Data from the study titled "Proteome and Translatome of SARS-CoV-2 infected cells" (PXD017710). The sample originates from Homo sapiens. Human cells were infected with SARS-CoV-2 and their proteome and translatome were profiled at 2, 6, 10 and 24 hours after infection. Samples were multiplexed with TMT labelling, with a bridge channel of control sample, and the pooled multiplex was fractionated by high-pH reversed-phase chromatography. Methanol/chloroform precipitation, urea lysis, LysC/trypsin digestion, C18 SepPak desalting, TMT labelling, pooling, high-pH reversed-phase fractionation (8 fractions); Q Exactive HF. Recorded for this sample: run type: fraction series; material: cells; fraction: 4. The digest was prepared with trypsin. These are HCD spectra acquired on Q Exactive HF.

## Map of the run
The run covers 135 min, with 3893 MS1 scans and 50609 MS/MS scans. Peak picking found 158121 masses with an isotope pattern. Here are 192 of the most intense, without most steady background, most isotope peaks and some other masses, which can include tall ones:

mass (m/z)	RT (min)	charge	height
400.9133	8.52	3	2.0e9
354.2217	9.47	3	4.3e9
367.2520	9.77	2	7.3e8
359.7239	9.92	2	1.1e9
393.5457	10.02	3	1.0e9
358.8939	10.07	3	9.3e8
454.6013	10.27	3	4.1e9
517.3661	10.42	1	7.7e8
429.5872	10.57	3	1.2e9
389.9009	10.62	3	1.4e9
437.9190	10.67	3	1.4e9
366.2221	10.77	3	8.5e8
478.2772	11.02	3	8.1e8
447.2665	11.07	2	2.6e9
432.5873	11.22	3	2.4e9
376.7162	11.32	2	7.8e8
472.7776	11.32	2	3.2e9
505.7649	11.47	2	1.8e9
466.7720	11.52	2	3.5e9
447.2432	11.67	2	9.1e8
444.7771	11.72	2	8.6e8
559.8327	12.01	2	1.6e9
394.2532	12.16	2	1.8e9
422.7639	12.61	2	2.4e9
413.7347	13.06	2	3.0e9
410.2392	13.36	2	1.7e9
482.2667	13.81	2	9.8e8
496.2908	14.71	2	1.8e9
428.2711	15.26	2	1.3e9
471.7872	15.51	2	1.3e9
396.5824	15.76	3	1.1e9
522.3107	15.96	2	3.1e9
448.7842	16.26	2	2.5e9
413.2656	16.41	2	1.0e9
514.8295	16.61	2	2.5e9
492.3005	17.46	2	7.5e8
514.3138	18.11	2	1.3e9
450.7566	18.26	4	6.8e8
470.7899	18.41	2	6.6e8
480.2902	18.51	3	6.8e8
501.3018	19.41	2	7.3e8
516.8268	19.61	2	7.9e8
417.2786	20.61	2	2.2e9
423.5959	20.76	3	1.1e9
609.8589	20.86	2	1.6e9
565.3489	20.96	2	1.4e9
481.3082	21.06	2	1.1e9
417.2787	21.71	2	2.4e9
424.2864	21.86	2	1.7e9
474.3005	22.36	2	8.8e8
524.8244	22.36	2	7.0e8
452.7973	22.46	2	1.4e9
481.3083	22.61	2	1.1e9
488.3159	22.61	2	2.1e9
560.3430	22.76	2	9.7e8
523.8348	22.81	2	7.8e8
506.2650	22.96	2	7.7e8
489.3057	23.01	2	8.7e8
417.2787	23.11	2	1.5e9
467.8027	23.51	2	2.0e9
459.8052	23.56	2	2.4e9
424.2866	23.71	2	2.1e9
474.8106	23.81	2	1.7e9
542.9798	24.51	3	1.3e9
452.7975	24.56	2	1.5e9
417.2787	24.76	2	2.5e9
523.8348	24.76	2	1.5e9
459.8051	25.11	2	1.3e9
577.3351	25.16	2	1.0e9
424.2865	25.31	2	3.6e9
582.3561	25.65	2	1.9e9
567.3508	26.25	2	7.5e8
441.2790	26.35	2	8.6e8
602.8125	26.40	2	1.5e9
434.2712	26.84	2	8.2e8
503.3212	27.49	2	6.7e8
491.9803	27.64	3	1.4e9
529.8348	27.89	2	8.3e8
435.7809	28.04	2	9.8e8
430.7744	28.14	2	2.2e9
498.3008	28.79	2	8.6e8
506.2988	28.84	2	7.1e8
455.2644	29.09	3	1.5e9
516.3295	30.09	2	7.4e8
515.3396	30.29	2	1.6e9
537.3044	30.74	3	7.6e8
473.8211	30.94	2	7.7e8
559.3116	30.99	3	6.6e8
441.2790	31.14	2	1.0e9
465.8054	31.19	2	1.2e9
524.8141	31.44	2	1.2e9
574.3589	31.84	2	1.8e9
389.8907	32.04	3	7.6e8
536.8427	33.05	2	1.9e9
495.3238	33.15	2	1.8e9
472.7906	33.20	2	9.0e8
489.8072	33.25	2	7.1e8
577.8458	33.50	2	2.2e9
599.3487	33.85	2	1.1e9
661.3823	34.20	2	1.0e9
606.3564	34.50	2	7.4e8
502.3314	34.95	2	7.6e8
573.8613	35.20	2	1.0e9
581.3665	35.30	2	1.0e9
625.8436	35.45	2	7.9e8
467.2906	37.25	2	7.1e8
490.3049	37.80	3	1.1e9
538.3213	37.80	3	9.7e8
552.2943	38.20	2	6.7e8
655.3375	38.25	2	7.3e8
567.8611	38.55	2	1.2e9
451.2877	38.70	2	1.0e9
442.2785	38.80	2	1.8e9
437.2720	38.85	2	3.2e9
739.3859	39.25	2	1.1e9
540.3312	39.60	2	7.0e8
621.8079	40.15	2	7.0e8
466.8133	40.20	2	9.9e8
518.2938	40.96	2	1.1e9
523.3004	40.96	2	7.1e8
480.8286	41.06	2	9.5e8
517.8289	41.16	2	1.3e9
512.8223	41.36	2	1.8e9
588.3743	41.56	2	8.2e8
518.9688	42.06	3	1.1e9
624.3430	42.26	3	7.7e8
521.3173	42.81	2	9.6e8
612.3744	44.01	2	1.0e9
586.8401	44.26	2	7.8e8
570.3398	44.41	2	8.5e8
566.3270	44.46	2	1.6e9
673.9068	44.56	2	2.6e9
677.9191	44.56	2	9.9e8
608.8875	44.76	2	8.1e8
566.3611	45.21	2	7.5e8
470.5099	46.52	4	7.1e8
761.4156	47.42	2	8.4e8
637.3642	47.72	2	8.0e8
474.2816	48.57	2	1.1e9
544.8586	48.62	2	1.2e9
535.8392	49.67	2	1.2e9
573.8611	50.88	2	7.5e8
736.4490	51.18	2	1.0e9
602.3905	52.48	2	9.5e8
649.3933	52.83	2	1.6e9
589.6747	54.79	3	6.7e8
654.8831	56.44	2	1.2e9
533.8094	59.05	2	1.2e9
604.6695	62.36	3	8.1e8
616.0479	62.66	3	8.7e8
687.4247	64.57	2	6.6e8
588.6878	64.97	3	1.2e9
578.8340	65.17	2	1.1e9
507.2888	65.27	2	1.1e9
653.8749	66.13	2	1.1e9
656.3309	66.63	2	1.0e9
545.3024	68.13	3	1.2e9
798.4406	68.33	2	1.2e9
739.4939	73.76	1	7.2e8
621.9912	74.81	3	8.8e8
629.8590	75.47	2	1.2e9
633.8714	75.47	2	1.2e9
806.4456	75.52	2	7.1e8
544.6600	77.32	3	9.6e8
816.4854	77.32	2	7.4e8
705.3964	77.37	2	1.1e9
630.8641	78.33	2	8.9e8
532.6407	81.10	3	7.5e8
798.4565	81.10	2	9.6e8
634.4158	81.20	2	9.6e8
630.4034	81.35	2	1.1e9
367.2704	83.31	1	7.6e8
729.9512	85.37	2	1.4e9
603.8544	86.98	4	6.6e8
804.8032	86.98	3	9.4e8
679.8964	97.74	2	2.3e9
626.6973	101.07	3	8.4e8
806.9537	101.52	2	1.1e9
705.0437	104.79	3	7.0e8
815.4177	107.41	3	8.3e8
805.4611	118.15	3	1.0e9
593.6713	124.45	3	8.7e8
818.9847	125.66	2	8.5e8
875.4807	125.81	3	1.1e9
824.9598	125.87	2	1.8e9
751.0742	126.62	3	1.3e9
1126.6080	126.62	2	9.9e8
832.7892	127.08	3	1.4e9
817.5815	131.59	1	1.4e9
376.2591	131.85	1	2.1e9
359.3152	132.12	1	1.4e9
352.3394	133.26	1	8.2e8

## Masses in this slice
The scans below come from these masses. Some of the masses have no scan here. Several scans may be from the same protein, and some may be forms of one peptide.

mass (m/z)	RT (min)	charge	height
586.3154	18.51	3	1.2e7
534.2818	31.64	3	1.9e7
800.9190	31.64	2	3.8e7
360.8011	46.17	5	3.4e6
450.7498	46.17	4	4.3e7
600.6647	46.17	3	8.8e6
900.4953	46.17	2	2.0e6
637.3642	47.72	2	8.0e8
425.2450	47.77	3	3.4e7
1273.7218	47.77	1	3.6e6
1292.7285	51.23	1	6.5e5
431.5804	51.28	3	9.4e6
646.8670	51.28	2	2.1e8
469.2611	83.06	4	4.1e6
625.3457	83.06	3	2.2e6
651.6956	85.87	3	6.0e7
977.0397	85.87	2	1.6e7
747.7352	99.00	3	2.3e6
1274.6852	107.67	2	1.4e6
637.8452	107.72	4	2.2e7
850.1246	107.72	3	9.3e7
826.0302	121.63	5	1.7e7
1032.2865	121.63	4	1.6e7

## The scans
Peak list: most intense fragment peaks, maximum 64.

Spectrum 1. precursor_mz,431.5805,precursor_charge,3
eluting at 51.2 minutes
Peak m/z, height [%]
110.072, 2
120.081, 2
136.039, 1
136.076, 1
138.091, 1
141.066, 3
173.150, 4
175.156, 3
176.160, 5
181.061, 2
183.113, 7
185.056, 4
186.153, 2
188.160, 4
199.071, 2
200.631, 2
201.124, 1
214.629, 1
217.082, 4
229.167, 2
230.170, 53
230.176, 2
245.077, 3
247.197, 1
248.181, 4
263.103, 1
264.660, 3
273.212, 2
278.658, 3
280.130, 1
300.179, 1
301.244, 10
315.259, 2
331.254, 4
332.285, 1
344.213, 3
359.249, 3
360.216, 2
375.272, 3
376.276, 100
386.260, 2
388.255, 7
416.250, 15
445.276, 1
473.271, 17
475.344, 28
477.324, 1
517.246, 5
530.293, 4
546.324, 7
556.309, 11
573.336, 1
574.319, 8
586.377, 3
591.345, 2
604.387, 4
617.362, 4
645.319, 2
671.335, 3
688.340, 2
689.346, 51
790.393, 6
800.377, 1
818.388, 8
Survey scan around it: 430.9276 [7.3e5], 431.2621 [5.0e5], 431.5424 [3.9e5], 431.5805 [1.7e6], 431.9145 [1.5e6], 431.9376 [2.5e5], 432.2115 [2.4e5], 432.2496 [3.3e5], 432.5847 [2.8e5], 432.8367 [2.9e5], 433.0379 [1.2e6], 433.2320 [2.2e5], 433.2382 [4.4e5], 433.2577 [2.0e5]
Labelled peaks:
199.071: internal-TD-H2O
217.082: internal-TD
230.170: whole tag
245.077: internal-DE
359.249: y1-NH3
376.276: y1
388.255: a1
416.250: b1
445.276: a2
473.271: b2
475.344: y2
546.324: a3
556.309: b3-H2O
574.319: b3
586.377: y3-H2O
604.387: y3
671.335: b4-H2O
689.346: b4
790.393: a5
800.377: b5-H2O
818.388: b5
Best candidate: [TMT6plex]-WGTDEVK[TMT6plex], 0.99
Source protein: Annexin A4 (ANXA4, P09525)

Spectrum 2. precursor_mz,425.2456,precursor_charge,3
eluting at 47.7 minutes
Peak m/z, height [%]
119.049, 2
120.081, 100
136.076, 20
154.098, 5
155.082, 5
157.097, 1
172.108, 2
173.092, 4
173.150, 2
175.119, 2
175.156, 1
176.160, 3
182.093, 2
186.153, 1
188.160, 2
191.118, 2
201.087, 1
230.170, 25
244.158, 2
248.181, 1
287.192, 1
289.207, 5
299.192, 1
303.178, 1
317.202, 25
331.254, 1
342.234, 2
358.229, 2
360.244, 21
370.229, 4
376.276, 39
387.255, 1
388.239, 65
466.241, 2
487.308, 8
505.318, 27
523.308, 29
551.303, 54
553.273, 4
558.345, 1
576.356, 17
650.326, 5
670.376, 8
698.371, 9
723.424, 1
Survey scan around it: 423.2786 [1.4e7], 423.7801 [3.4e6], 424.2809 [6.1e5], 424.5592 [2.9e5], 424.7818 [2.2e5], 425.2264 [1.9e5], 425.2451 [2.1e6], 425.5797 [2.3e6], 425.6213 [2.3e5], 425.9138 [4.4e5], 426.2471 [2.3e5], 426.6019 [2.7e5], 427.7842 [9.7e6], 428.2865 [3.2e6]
Labelled peaks:
120.081: imm F
136.076: imm Y
173.092: internal-AE-CO
201.087: internal-AE
230.170: whole tag
244.158: y2-H2O++
289.207: a1
317.202: b1
360.244: a2
370.229: b2-H2O
376.276: y1
388.239: b2
487.308: y2-H2O
505.318: y2
523.308: a3
551.303: b3
558.345: y3-H2O
576.356: y3
670.376: a4
698.371: b4
723.424: y4
Best candidate: [TMT6plex]-SAYFAEK[TMT6plex], 0.99
Source protein: Annexin A4 (ANXA4, P09525)

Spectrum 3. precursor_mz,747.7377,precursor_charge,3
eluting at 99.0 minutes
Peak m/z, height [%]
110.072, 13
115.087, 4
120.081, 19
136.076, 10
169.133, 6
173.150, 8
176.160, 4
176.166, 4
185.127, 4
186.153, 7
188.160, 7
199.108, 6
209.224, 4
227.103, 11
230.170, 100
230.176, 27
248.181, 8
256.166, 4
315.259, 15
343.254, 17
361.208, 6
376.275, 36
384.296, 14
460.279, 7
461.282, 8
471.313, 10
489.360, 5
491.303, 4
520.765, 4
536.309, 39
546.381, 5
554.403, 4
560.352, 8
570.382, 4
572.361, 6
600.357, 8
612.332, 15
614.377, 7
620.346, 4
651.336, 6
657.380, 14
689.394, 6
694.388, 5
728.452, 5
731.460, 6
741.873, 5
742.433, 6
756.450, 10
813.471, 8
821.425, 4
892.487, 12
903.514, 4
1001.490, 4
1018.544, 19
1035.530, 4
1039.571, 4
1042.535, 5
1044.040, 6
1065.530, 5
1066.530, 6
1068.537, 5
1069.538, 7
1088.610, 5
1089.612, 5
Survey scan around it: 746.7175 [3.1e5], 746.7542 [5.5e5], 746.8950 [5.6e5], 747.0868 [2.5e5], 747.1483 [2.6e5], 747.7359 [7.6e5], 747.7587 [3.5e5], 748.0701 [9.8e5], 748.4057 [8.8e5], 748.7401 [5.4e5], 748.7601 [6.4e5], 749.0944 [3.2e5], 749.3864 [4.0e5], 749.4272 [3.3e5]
Labelled peaks:
120.081: imm F
230.170: whole tag
315.259: a1
343.254: b1
376.275: y1
471.313: b2
489.360: y2
546.381: y3
572.361: a3
600.357: b3
612.332: y9++
657.380: b4
728.452: a5
731.460: y5
756.450: b5
821.425: y13++
903.514: b6
1018.544: b7
Best candidate: [TMT6plex]-IQEGVFDINNEANGIK[TMT6plex] + a sodium ion in place of a proton (+21.982 Da) (site open), 0.90
Source protein: Ras-related protein Rab-2A (RAB2A, P61019)

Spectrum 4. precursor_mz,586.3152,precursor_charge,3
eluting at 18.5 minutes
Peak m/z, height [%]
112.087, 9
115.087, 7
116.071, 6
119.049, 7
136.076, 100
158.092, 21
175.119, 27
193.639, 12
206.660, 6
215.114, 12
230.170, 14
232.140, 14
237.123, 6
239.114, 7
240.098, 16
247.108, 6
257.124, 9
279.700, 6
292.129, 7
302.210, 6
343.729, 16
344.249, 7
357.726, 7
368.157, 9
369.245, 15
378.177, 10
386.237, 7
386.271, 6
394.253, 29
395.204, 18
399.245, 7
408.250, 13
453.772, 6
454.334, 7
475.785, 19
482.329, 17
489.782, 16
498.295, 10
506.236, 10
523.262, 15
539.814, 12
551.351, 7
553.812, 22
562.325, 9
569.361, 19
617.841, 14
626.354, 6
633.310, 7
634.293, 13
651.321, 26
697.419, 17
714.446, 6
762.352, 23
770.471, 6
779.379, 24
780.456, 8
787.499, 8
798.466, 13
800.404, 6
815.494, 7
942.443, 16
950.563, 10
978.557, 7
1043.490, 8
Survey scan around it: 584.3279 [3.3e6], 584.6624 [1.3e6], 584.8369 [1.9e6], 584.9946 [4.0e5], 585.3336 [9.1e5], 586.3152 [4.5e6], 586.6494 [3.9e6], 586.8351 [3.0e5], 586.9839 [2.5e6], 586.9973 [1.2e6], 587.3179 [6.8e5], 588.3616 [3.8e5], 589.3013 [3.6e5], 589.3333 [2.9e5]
Labelled peaks:
112.087: imm R-NH3
136.076: imm Y
158.092: y1-NH3
175.119: y1
193.639: b1++
215.114: y2-NH3
230.170: whole tag
232.140: y2
257.124: internal-QQ
292.129: internal-YQ
357.726: b4++
378.177: y3-NH3
386.271: b1
395.204: y3
399.245: b5-H2O++
408.250: b5++
482.329: b2-NH3
489.782: b6++
506.236: y4-NH3
523.262: y4
553.812: b7++
569.361: b3-NH3
617.841: b8++
634.293: y5-NH3
651.321: y5
697.419: b4-NH3
714.446: b4
762.352: y6-NH3
779.379: y6
787.499: a5
798.466: b5-NH3
815.494: b5
942.443: y7
950.563: a6
978.557: b6
1043.490: y8
Best candidate: [TMT6plex]-RISQTYQQQYGR, 0.99
Source protein: Annexin A4 (ANXA4, P09525)

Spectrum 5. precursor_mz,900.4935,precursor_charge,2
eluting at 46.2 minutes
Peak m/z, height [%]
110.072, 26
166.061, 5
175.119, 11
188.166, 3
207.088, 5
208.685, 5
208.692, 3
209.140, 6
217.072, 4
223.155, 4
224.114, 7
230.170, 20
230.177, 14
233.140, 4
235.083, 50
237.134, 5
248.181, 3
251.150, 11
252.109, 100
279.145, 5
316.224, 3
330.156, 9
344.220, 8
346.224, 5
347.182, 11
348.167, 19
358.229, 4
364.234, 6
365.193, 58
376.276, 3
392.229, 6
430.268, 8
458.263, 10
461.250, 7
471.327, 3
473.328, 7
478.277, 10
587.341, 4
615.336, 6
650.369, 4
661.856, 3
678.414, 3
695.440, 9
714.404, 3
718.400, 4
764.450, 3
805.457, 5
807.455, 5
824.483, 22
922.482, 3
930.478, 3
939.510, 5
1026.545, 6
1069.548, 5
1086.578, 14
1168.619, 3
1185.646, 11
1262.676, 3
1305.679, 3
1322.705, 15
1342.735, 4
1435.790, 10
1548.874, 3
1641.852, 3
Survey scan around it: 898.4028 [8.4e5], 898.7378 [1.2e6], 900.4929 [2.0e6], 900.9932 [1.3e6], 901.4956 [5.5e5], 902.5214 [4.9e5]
Labelled peaks:
110.072: imm H
175.119: y1
209.140: internal-HV-CO
223.155: internal-HL-CO
224.114: a2
230.170: whole tag
235.083: b2-NH3
237.134: internal-HV
251.150: internal-HL
252.109: b2
347.182: b3-H2O
348.167: b3-NH3
364.234: internal-HLL
365.193: b3
461.250: b4-NH3
478.277: b4
587.341: a5
615.336: b5
650.369: internal-EYK[TMT6plex]
661.856: y8++
678.414: y3-NH3
695.440: y3
714.404: b6
718.400: y9++
807.455: y4-NH3
824.483: y4
922.482: y5-NH3
939.510: y5
1069.548: y6-NH3
1086.578: y6
1168.619: y7-NH3
1185.646: y7
1305.679: y8-NH3
1322.705: y8
1435.790: y9
1548.874: y10
Best candidate: NHLLHVFDEYK[TMT6plex]R, 0.99
Source protein: Annexin A4 (ANXA4, P09525)

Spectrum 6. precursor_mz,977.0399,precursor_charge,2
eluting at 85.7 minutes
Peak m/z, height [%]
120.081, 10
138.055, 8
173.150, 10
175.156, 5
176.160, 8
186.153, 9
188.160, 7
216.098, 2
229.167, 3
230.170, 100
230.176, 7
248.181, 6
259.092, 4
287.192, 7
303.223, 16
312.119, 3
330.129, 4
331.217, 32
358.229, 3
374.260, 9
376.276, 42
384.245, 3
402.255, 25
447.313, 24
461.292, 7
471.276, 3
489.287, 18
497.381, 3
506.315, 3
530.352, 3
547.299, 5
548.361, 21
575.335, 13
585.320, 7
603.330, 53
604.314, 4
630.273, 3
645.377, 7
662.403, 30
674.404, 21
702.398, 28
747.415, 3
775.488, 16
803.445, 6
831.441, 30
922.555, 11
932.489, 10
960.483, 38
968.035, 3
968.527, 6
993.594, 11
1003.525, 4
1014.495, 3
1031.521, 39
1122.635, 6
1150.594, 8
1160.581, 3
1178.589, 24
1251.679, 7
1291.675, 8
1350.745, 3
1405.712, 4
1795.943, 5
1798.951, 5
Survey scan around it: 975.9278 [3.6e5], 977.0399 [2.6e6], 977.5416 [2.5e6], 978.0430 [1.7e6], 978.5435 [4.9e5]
Labelled peaks:
120.081: imm F
216.098: internal-NT
230.170: whole tag
259.092: internal-EE
303.223: a1
312.119: internal-EEA-H2O
330.129: internal-EEA
331.217: b1
374.260: a2
376.276: y1
384.245: b2-H2O
402.255: b2
447.313: y2
461.292: a3
471.276: b3-H2O
489.287: b3
530.352: y3-H2O
548.361: y3
575.335: a4
585.320: b4-H2O
603.330: b4
645.377: y4-NH3
662.403: y4
674.404: a5
702.398: b5
775.488: y5
803.445: a6
831.441: b6
922.555: y6
932.489: a7
960.483: b7
968.035: p-H2O++
968.527: p-NH3++
993.594: y7
1003.525: a8
1014.495: b8-NH3
1031.521: b8
1122.635: y8
1150.594: a9
1160.581: b9-H2O
1178.589: b9
1251.679: y9
1291.675: b10
1350.745: y10
1405.712: b11
Best candidate: [TMT6plex]-TASNVEEAFINTAK[TMT6plex], 0.99
Source protein: Ras-related protein Rab-2A (RAB2A, P61019)

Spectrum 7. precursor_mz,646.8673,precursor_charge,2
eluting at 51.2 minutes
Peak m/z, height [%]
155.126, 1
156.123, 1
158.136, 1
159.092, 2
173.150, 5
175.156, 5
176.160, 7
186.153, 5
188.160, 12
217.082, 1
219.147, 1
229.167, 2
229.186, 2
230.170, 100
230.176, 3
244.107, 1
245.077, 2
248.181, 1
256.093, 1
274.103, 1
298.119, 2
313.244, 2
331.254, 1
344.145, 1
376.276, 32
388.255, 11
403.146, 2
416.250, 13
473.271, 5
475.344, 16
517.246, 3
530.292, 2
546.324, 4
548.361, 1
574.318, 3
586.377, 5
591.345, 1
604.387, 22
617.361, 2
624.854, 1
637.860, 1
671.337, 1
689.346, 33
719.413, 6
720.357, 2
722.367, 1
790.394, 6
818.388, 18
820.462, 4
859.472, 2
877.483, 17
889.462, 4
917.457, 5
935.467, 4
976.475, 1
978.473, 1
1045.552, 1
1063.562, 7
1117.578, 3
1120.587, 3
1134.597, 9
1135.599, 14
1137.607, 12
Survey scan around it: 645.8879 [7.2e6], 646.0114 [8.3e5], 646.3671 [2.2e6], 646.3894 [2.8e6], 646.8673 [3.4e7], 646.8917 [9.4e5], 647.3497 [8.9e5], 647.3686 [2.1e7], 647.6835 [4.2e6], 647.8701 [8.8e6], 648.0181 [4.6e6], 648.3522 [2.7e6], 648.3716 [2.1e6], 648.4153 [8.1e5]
Same neutral mass as scan 1, in a different charge state and at about the same time. The peaks in common include that scan's b1, b2, b3, b4, b5, y1, y2 and y3.
Labelled peaks:
159.092: imm W
217.082: internal-TD
230.170: whole tag
245.077: internal-DE
256.093: internal-GTD-H2O
274.103: internal-GTD
344.145: internal-DEV
376.276: y1
388.255: a1
403.146: internal-GTDE
416.250: b1
473.271: b2
475.344: y2
546.324: a3
574.318: b3
586.377: y3-H2O
604.387: y3
637.860: p-H2O++
671.337: b4-H2O
689.346: b4
719.413: y4
790.394: a5
818.388: b5
820.462: y5
859.472: y6-H2O
877.483: y6
889.462: a6
917.457: b6
Best candidate: [TMT6plex]-WGTDEVK[TMT6plex], 0.99
Source protein: Annexin A4 (ANXA4, P09525)

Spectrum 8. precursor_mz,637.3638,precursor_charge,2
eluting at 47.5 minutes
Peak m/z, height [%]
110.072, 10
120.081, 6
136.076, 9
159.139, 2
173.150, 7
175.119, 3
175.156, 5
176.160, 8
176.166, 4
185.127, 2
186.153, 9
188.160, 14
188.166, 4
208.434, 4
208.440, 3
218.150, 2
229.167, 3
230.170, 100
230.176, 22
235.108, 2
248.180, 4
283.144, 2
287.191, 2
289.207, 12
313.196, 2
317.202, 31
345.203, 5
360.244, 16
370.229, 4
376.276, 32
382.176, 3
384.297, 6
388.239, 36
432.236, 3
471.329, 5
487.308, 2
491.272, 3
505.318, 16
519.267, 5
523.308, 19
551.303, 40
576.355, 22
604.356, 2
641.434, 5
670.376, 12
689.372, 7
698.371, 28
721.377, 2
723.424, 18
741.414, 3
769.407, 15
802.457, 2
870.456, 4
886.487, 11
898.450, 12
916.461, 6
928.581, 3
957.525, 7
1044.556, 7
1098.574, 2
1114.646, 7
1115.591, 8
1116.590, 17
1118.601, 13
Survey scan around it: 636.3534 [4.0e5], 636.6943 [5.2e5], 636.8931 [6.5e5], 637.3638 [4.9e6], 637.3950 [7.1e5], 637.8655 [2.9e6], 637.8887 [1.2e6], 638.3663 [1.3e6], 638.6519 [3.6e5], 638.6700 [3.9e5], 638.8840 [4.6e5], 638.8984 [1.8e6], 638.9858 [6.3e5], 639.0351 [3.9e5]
The same neutral mass as scan 2, at another charge and at about the same time. Shared peaks include scan 2's b1, b2, b3, b4, y1, y2, y3 and y4.
Labelled peaks:
120.081: imm F
136.076: imm Y
230.170: whole tag
235.108: internal-AY
289.207: a1
317.202: b1
360.244: a2
370.229: b2-H2O
376.276: y1
382.176: internal-AYF
388.239: b2
487.308: y2-H2O
505.318: y2
523.308: a3
551.303: b3
576.355: y3
670.376: a4
698.371: b4
723.424: y4
741.414: a5
769.407: b5
870.456: a6
886.487: y5
898.450: b6
957.525: y6
Best candidate: [TMT6plex]-SAYFAEK[TMT6plex], 0.99
Source protein: Annexin A4 (ANXA4, P09525)

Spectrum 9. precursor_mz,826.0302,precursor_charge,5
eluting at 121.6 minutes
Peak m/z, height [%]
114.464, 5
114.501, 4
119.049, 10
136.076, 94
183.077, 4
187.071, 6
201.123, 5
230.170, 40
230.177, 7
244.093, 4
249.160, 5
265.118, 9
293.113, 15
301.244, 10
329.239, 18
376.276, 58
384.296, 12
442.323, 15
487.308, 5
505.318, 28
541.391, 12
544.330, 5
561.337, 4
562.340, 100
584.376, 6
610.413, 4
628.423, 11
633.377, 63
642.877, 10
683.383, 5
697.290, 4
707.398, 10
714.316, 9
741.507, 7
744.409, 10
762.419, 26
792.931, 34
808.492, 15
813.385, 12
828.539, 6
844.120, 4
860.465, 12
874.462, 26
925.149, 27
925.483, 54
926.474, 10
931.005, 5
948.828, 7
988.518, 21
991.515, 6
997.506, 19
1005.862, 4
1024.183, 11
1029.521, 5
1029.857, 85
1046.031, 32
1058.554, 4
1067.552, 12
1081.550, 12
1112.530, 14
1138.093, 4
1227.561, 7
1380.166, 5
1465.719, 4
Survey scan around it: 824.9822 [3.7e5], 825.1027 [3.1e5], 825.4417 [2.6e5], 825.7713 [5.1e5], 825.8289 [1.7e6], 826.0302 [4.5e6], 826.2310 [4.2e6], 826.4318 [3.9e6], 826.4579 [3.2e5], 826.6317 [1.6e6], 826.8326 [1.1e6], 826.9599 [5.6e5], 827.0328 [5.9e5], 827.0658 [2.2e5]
Labelled peaks:
136.076: imm Y
187.071: internal-EG
201.123: internal-SL
230.170: whole tag
244.093: internal-QD
265.118: internal-YE-CO
293.113: internal-YE
301.244: a1
329.239: b1
376.276: y1
442.323: b2
487.308: y2-H2O
505.318: y2
541.391: b3
544.330: y3-H2O
562.340: y3
610.413: b4-H2O
628.423: b4
633.377: y4
642.877: b11++
707.398: b12++
741.507: b5
744.409: y5-H2O
762.419: y5
792.931: b14++
828.539: b6
844.120: b22+++
874.462: b15++
925.149: b24+++
925.483: y6
931.005: b16++
948.828: b25+++
988.518: b17++
991.515: b26+++
1029.857: b27+++
1046.031: b18++
1067.552: b28+++
1081.550: b19++
1138.093: b20++
Best candidate: [TMT6plex]-VLVSLSAGGRDEGNYLDDALVRQDAQDLYEAGEK[TMT6plex] picked at isotope +1, 0.98
Source protein: Annexin A4 (ANXA4, P09525)

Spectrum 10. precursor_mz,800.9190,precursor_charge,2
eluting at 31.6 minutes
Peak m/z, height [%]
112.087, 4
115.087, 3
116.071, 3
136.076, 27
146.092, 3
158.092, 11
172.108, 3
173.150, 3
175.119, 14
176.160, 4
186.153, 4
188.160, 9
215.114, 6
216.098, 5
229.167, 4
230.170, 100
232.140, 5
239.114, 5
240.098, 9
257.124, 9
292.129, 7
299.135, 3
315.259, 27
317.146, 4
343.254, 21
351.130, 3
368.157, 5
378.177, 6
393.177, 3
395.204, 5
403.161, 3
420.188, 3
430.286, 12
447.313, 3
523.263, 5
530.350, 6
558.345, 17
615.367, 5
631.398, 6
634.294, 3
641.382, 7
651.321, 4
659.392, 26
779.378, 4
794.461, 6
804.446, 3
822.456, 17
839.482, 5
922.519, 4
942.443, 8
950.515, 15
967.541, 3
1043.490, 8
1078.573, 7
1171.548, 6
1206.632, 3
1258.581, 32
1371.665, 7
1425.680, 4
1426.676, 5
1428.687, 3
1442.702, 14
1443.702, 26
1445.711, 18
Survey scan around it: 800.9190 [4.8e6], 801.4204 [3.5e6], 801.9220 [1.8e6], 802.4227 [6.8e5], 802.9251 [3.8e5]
Against scan 4, the neutral mass is about 156.10 Da lighter. The peaks in common include scan 4's y1, y2, y3, y4, y5, y6, y7 and y8. Shifted by that mass: scan 4's b4 to 558.345 (b3 here), b5 to 659.392 (b4 here), b6 to 822.456 (b5 here).
Labelled peaks:
112.087: imm R-NH3
136.076: imm Y
158.092: y1-NH3
175.119: y1
215.114: y2-NH3
216.098: internal-SQ
230.170: whole tag
232.140: y2
257.124: internal-QQ
292.129: internal-YQ
299.135: internal-SQT-H2O
315.259: a1
317.146: internal-SQT
343.254: b1
378.177: y3-NH3
393.177: internal-QTY
395.204: y3
420.188: internal-YQQ
430.286: b2
523.263: y4
530.350: a3
558.345: b3
631.398: a4
634.294: y5-NH3
641.382: b4-H2O
651.321: y5
659.392: b4
779.378: y6
794.461: a5
804.446: b5-H2O
822.456: b5
922.519: a6
942.443: y7
950.515: b6
1043.490: y8
1078.573: b7
1171.548: y9
1206.632: b8
1258.581: y10
Best candidate: [TMT6plex]-ISQTYQQQYGR, 0.99
Source protein: Annexin A4 (ANXA4, P09525)

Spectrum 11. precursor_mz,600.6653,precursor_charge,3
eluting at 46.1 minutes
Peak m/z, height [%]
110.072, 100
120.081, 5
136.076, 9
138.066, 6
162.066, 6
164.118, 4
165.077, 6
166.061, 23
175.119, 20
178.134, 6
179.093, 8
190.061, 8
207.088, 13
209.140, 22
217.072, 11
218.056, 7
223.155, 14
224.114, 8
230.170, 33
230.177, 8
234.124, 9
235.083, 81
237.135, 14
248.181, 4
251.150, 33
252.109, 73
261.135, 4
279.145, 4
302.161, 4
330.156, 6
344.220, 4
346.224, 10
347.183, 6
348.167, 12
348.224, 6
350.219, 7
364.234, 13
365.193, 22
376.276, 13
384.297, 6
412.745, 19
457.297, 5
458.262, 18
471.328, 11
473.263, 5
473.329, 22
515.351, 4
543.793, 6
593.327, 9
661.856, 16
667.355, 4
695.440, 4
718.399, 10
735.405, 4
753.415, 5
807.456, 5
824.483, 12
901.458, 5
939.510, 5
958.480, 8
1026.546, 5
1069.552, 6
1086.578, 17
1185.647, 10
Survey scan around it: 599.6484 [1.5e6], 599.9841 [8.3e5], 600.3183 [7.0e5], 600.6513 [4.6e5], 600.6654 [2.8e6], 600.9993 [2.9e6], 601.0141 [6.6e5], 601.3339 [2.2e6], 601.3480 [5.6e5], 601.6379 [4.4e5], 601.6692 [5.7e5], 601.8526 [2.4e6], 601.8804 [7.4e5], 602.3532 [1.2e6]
The same neutral mass as scan 5, at another charge and at about the same time. Recurring here: scan 5's y1, y3, y4, y5, y6, y7, y8++ and y9++.
Labelled peaks:
110.072: imm H
120.081: imm F
136.076: imm Y
175.119: y1
209.140: internal-HV-CO
223.155: internal-HL-CO
224.114: a2
230.170: whole tag
235.083: b2-NH3
237.135: internal-HV
251.150: internal-HL
252.109: b2
347.183: b3-H2O
348.167: b3-NH3
348.224: y3++
350.219: internal-LHV
364.234: internal-HLL
365.193: b3
412.745: y4++
515.351: y2-NH3
543.793: y6++
593.327: y7++
661.856: y8++
695.440: y3
718.399: y9++
807.456: y4-NH3
824.483: y4
939.510: y5
1069.552: y6-NH3
1086.578: y6
1185.647: y7
Best candidate: NHLLHVFDEYK[TMT6plex]R, 0.99
Source protein: Annexin A4 (ANXA4, P09525)

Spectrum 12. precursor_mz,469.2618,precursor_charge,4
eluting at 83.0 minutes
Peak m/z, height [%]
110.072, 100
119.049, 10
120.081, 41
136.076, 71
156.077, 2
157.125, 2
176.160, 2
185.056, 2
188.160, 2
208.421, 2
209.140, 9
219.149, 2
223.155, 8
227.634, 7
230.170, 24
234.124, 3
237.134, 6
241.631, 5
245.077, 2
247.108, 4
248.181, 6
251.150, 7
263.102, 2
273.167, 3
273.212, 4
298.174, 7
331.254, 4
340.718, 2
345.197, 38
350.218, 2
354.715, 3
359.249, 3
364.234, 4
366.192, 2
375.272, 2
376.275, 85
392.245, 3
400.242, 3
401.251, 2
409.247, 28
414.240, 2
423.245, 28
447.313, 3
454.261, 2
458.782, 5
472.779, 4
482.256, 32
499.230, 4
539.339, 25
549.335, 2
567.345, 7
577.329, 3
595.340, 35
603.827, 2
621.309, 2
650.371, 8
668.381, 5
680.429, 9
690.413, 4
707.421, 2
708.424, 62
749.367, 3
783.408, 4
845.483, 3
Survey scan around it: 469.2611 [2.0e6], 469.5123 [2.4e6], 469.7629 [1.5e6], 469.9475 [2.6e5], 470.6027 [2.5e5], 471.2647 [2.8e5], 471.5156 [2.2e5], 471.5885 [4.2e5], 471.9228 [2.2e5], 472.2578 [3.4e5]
Labelled peaks:
110.072: imm H
120.081: imm F
136.076: imm Y
209.140: internal-HV-CO
223.155: internal-HL-CO
230.170: whole tag
237.134: internal-HV
241.631: b2++
245.077: internal-DE
251.150: internal-HL
263.102: internal-FD
298.174: b3++
345.197: b1
350.218: internal-LHV
354.715: b4++
359.249: y1-NH3
364.234: internal-HLL
376.275: y1
414.240: b5-H2O++
423.245: b5++
454.261: a2
472.779: b6++
482.256: b2
499.230: internal-HVFD
539.339: y2
567.345: a3
577.329: b3-H2O
595.340: b3
603.827: b8++
650.371: y3-H2O
668.381: y3
680.429: a4
690.413: b4-H2O
708.424: b4
783.408: y4
845.483: b5
Best candidate: [TMT6plex]-N[Deamidated]HLLHVFDEYK[TMT6plex], 0.99
Source protein: Annexin A4 (ANXA4, P09525)

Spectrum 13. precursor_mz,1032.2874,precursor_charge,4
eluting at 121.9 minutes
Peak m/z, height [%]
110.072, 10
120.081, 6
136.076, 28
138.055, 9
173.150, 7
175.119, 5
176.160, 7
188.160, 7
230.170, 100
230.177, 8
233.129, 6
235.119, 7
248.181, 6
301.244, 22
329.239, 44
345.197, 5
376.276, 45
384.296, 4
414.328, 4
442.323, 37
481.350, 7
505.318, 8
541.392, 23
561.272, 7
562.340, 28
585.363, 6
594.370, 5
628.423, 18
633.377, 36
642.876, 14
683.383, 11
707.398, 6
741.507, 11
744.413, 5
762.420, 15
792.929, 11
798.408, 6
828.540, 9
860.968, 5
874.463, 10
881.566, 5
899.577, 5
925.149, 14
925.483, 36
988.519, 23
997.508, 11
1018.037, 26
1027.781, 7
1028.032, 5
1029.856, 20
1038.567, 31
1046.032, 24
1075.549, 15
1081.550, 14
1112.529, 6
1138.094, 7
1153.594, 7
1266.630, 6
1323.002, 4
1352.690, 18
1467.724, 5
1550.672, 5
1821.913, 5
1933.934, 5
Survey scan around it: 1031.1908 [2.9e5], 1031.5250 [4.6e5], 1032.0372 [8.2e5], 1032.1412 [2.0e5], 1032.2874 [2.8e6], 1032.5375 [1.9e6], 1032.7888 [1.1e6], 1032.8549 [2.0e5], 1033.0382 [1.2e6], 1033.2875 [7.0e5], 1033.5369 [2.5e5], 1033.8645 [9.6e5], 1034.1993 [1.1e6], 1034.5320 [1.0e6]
Labelled peaks:
136.076: imm Y
230.170: whole tag
301.244: a1
329.239: b1
376.276: y1
414.328: a2
442.323: b2
505.318: y2
541.392: b3
562.340: y3
585.363: b10++
628.423: b4
633.377: y4
642.876: b11++
707.398: b12++
741.507: b5
744.413: y5-H2O
762.420: y5
792.929: b14++
828.540: b6
874.463: b15++
881.566: b7-H2O
899.577: b7
925.149: b24+++
925.483: y6
988.519: b17++
1018.037: y16++
1027.781: p-NH3++++
1028.032: p-NH3++++ isotope
1029.856: b27+++
1038.567: y7
1046.032: b18++
1075.549: y17++
1081.550: b19++
1138.094: b20++
1153.594: y8
1352.690: y10
1467.724: y11
Best candidate: [TMT6plex]-VLVSLSAGGRDEGNYLDDALVRQDAQDLYEAGEK[TMT6plex] picked at isotope +1, 0.99
Source protein: Annexin A4 (ANXA4, P09525)

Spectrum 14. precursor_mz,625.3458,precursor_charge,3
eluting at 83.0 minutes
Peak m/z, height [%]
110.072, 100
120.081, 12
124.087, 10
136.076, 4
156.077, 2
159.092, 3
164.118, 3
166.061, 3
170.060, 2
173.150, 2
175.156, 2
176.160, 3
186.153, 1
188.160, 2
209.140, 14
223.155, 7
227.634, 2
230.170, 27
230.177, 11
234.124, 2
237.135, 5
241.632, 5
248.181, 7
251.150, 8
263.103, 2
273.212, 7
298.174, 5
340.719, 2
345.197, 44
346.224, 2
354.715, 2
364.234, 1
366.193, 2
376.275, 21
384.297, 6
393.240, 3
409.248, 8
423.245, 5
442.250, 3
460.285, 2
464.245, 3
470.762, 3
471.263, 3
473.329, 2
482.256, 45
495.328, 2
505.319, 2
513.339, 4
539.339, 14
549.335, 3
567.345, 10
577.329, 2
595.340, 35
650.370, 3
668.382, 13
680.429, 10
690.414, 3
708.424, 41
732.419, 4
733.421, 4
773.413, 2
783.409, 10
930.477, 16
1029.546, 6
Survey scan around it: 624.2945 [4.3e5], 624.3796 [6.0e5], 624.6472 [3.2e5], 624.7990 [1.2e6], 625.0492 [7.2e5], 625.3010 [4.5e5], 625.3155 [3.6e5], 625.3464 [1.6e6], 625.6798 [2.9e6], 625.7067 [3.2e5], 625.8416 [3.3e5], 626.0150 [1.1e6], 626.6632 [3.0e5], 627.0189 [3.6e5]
Same neutral mass as scan 12, in a different charge state and at about the same time. Shared peaks include that scan's b3++, b4, b4++, b5++, y1, y2, y3 and y4.
Labelled peaks:
110.072: imm H
120.081: imm F
136.076: imm Y
209.140: internal-HV-CO
223.155: internal-HL-CO
230.170: whole tag
237.135: internal-HV
241.632: b2++
251.150: internal-HL
263.103: internal-FD
298.174: b3++
345.197: b1
354.715: b4++
364.234: internal-HLL
376.275: y1
423.245: b5++
464.245: b2-H2O
482.256: b2
539.339: y2
567.345: a3
577.329: b3-H2O
595.340: b3
650.370: y3-H2O
668.382: y3
680.429: a4
690.414: b4-H2O
708.424: b4
783.409: y4
930.477: y5
1029.546: y6
Best candidate: [TMT6plex]-N[Deamidated]HLLHVFDEYK[TMT6plex], 0.99
Source protein: Annexin A4 (ANXA4, P09525)

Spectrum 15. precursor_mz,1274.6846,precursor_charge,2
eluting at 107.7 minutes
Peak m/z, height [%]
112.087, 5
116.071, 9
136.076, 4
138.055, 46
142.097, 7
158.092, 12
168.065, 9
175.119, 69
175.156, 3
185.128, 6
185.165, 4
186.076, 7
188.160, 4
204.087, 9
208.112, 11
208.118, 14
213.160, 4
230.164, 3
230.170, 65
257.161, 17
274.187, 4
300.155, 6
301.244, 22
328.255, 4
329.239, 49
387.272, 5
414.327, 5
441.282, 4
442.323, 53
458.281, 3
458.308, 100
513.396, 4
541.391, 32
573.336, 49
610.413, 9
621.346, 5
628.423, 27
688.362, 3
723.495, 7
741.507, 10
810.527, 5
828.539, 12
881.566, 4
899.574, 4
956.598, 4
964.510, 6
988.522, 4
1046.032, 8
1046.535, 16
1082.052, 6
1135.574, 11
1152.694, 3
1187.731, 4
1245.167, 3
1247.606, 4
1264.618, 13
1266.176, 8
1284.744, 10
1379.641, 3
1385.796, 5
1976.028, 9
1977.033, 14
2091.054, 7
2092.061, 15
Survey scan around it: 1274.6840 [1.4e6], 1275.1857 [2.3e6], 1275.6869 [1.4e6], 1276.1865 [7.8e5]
Labelled peaks:
112.087: imm R-NH3
136.076: imm Y
158.092: y1-NH3
175.119: y1
185.128: internal-AL
185.165: internal-LV-CO
213.160: internal-LV
230.170: whole tag
257.161: y2-NH3
274.187: y2
300.155: internal-DAL
301.244: a1
329.239: b1
387.272: y3
414.327: a2
441.282: y4-NH3
442.323: b2
458.308: y4
513.396: a3
541.391: b3
573.336: y5
610.413: b4-H2O
628.423: b4
688.362: y6
723.495: b5-H2O
741.507: b5
810.527: b6-H2O
828.539: b6
881.566: b7-H2O
899.574: b7
956.598: b8
964.510: y8
988.522: b17++
1046.032: b18++
1046.535: b18++ isotope
1135.574: y10
1152.694: b10-NH3
1264.618: y11
1266.176: p-NH3++
1284.744: b11
1379.641: y12
1976.028: b17
1977.033: b17 isotope
2091.054: b18
2092.061: b18 isotope
Best candidate: [TMT6plex]-VLVSLSAGGRDEGNYLDDALVR, 0.99
Source protein: Annexin A4 (ANXA4, P09525)

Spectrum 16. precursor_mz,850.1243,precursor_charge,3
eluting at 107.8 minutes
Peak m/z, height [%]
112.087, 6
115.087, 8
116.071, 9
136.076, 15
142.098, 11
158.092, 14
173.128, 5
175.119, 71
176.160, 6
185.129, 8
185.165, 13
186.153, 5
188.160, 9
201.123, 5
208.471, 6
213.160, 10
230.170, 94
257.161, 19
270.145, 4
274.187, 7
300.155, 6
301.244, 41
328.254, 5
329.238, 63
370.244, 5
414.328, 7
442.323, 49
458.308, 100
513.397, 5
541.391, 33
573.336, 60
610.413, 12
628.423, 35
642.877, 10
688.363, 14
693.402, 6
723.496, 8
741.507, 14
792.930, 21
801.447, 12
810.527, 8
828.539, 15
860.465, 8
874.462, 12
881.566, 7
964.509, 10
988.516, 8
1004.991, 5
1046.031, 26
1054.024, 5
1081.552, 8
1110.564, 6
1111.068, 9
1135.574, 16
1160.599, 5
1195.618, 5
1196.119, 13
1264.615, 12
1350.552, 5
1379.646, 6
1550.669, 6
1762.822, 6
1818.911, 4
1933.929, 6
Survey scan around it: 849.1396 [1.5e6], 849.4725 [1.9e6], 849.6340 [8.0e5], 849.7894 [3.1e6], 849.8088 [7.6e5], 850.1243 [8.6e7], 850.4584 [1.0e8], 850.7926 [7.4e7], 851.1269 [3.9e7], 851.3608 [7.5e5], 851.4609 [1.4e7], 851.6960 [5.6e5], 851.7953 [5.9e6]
Same neutral mass as scan 15, at another charge and at about the same time. The peaks in common include scan 15's y2, y4, y5, y6, y8, y10, y11 and y12.
Labelled peaks:
112.087: imm R-NH3
136.076: imm Y
158.092: y1-NH3
173.128: internal-SL-CO
175.119: y1
185.129: internal-AL
185.165: internal-LV-CO
201.123: internal-SL
213.160: internal-LV
230.170: whole tag
257.161: y2-NH3
274.187: y2
300.155: internal-DAL
301.244: a1
329.238: b1
370.244: y3-NH3
414.328: a2
442.323: b2
458.308: y4
513.397: a3
541.391: b3
573.336: y5
610.413: b4-H2O
628.423: b4
642.877: b11++
688.363: y6
723.496: b5-H2O
741.507: b5
792.930: b14++
801.447: y7
810.527: b6-H2O
828.539: b6
874.462: b15++
881.566: b7-H2O
964.509: y8
988.516: b17++
1046.031: b18++
1054.024: y20++
1081.552: b19++
1110.564: y21++
1111.068: y21++ isotope
1135.574: y10
1264.615: y11
1379.646: y12
Best candidate: [TMT6plex]-VLVSLSAGGRDEGNYLDDALVR, 0.99
Source protein: Annexin A4 (ANXA4, P09525)

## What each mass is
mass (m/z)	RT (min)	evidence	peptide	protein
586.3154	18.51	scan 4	[TMT6plex]-RISQTYQQQYGR	ANXA4
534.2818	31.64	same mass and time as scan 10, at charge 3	[TMT6plex]-ISQTYQQQYGR	ANXA4
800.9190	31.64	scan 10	[TMT6plex]-ISQTYQQQYGR	ANXA4
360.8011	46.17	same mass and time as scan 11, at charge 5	NHLLHVFDEYK[TMT6plex]R	ANXA4
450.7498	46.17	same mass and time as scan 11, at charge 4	NHLLHVFDEYK[TMT6plex]R	ANXA4
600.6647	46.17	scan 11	NHLLHVFDEYK[TMT6plex]R	ANXA4
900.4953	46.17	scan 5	NHLLHVFDEYK[TMT6plex]R	ANXA4
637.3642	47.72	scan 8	[TMT6plex]-SAYFAEK[TMT6plex]	ANXA4
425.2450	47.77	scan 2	[TMT6plex]-SAYFAEK[TMT6plex]	ANXA4
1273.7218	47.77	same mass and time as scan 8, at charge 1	[TMT6plex]-SAYFAEK[TMT6plex]	ANXA4
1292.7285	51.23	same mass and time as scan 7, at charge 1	[TMT6plex]-WGTDEVK[TMT6plex]	ANXA4
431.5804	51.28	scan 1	[TMT6plex]-WGTDEVK[TMT6plex]	ANXA4
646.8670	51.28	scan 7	[TMT6plex]-WGTDEVK[TMT6plex]	ANXA4
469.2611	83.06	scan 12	[TMT6plex]-N[Deamidated]HLLHVFDEYK[TMT6plex]	ANXA4
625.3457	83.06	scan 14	[TMT6plex]-N[Deamidated]HLLHVFDEYK[TMT6plex]	ANXA4
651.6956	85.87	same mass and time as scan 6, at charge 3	[TMT6plex]-TASNVEEAFINTAK[TMT6plex]	RAB2A
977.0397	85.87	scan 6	[TMT6plex]-TASNVEEAFINTAK[TMT6plex]	RAB2A
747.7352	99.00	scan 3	[TMT6plex]-IQEGVFDINNEANGIK[TMT6plex] with a sodium ion in place of a proton (+21.982 Da); the site is not settled	RAB2A
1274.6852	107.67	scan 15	[TMT6plex]-VLVSLSAGGRDEGNYLDDALVR	ANXA4
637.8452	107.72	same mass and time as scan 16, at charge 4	[TMT6plex]-VLVSLSAGGRDEGNYLDDALVR	ANXA4
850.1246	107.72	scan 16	[TMT6plex]-VLVSLSAGGRDEGNYLDDALVR	ANXA4
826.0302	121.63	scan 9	[TMT6plex]-VLVSLSAGGRDEGNYLDDALVRQDAQDLYEAGEK[TMT6plex] picked at isotope +1	ANXA4
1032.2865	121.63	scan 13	[TMT6plex]-VLVSLSAGGRDEGNYLDDALVRQDAQDLYEAGEK[TMT6plex] picked at isotope +1	ANXA4

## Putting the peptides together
- Scans 1, 2, 4, 5, 7, 8, 9, 10, 11, 12, 13, 14, 15 and 16: 8 peptides of Annexin A4 (ANXA4, P09525). These scans cover residues 123-134, 151-184, 186-192, 203-214 and 247-253 of its 319 residues.
- Scans 3 and 6: 2 peptides of Ras-related protein Rab-2A (RAB2A, P61019). These scans cover residues 152-165 and 171-186 of its 212 residues.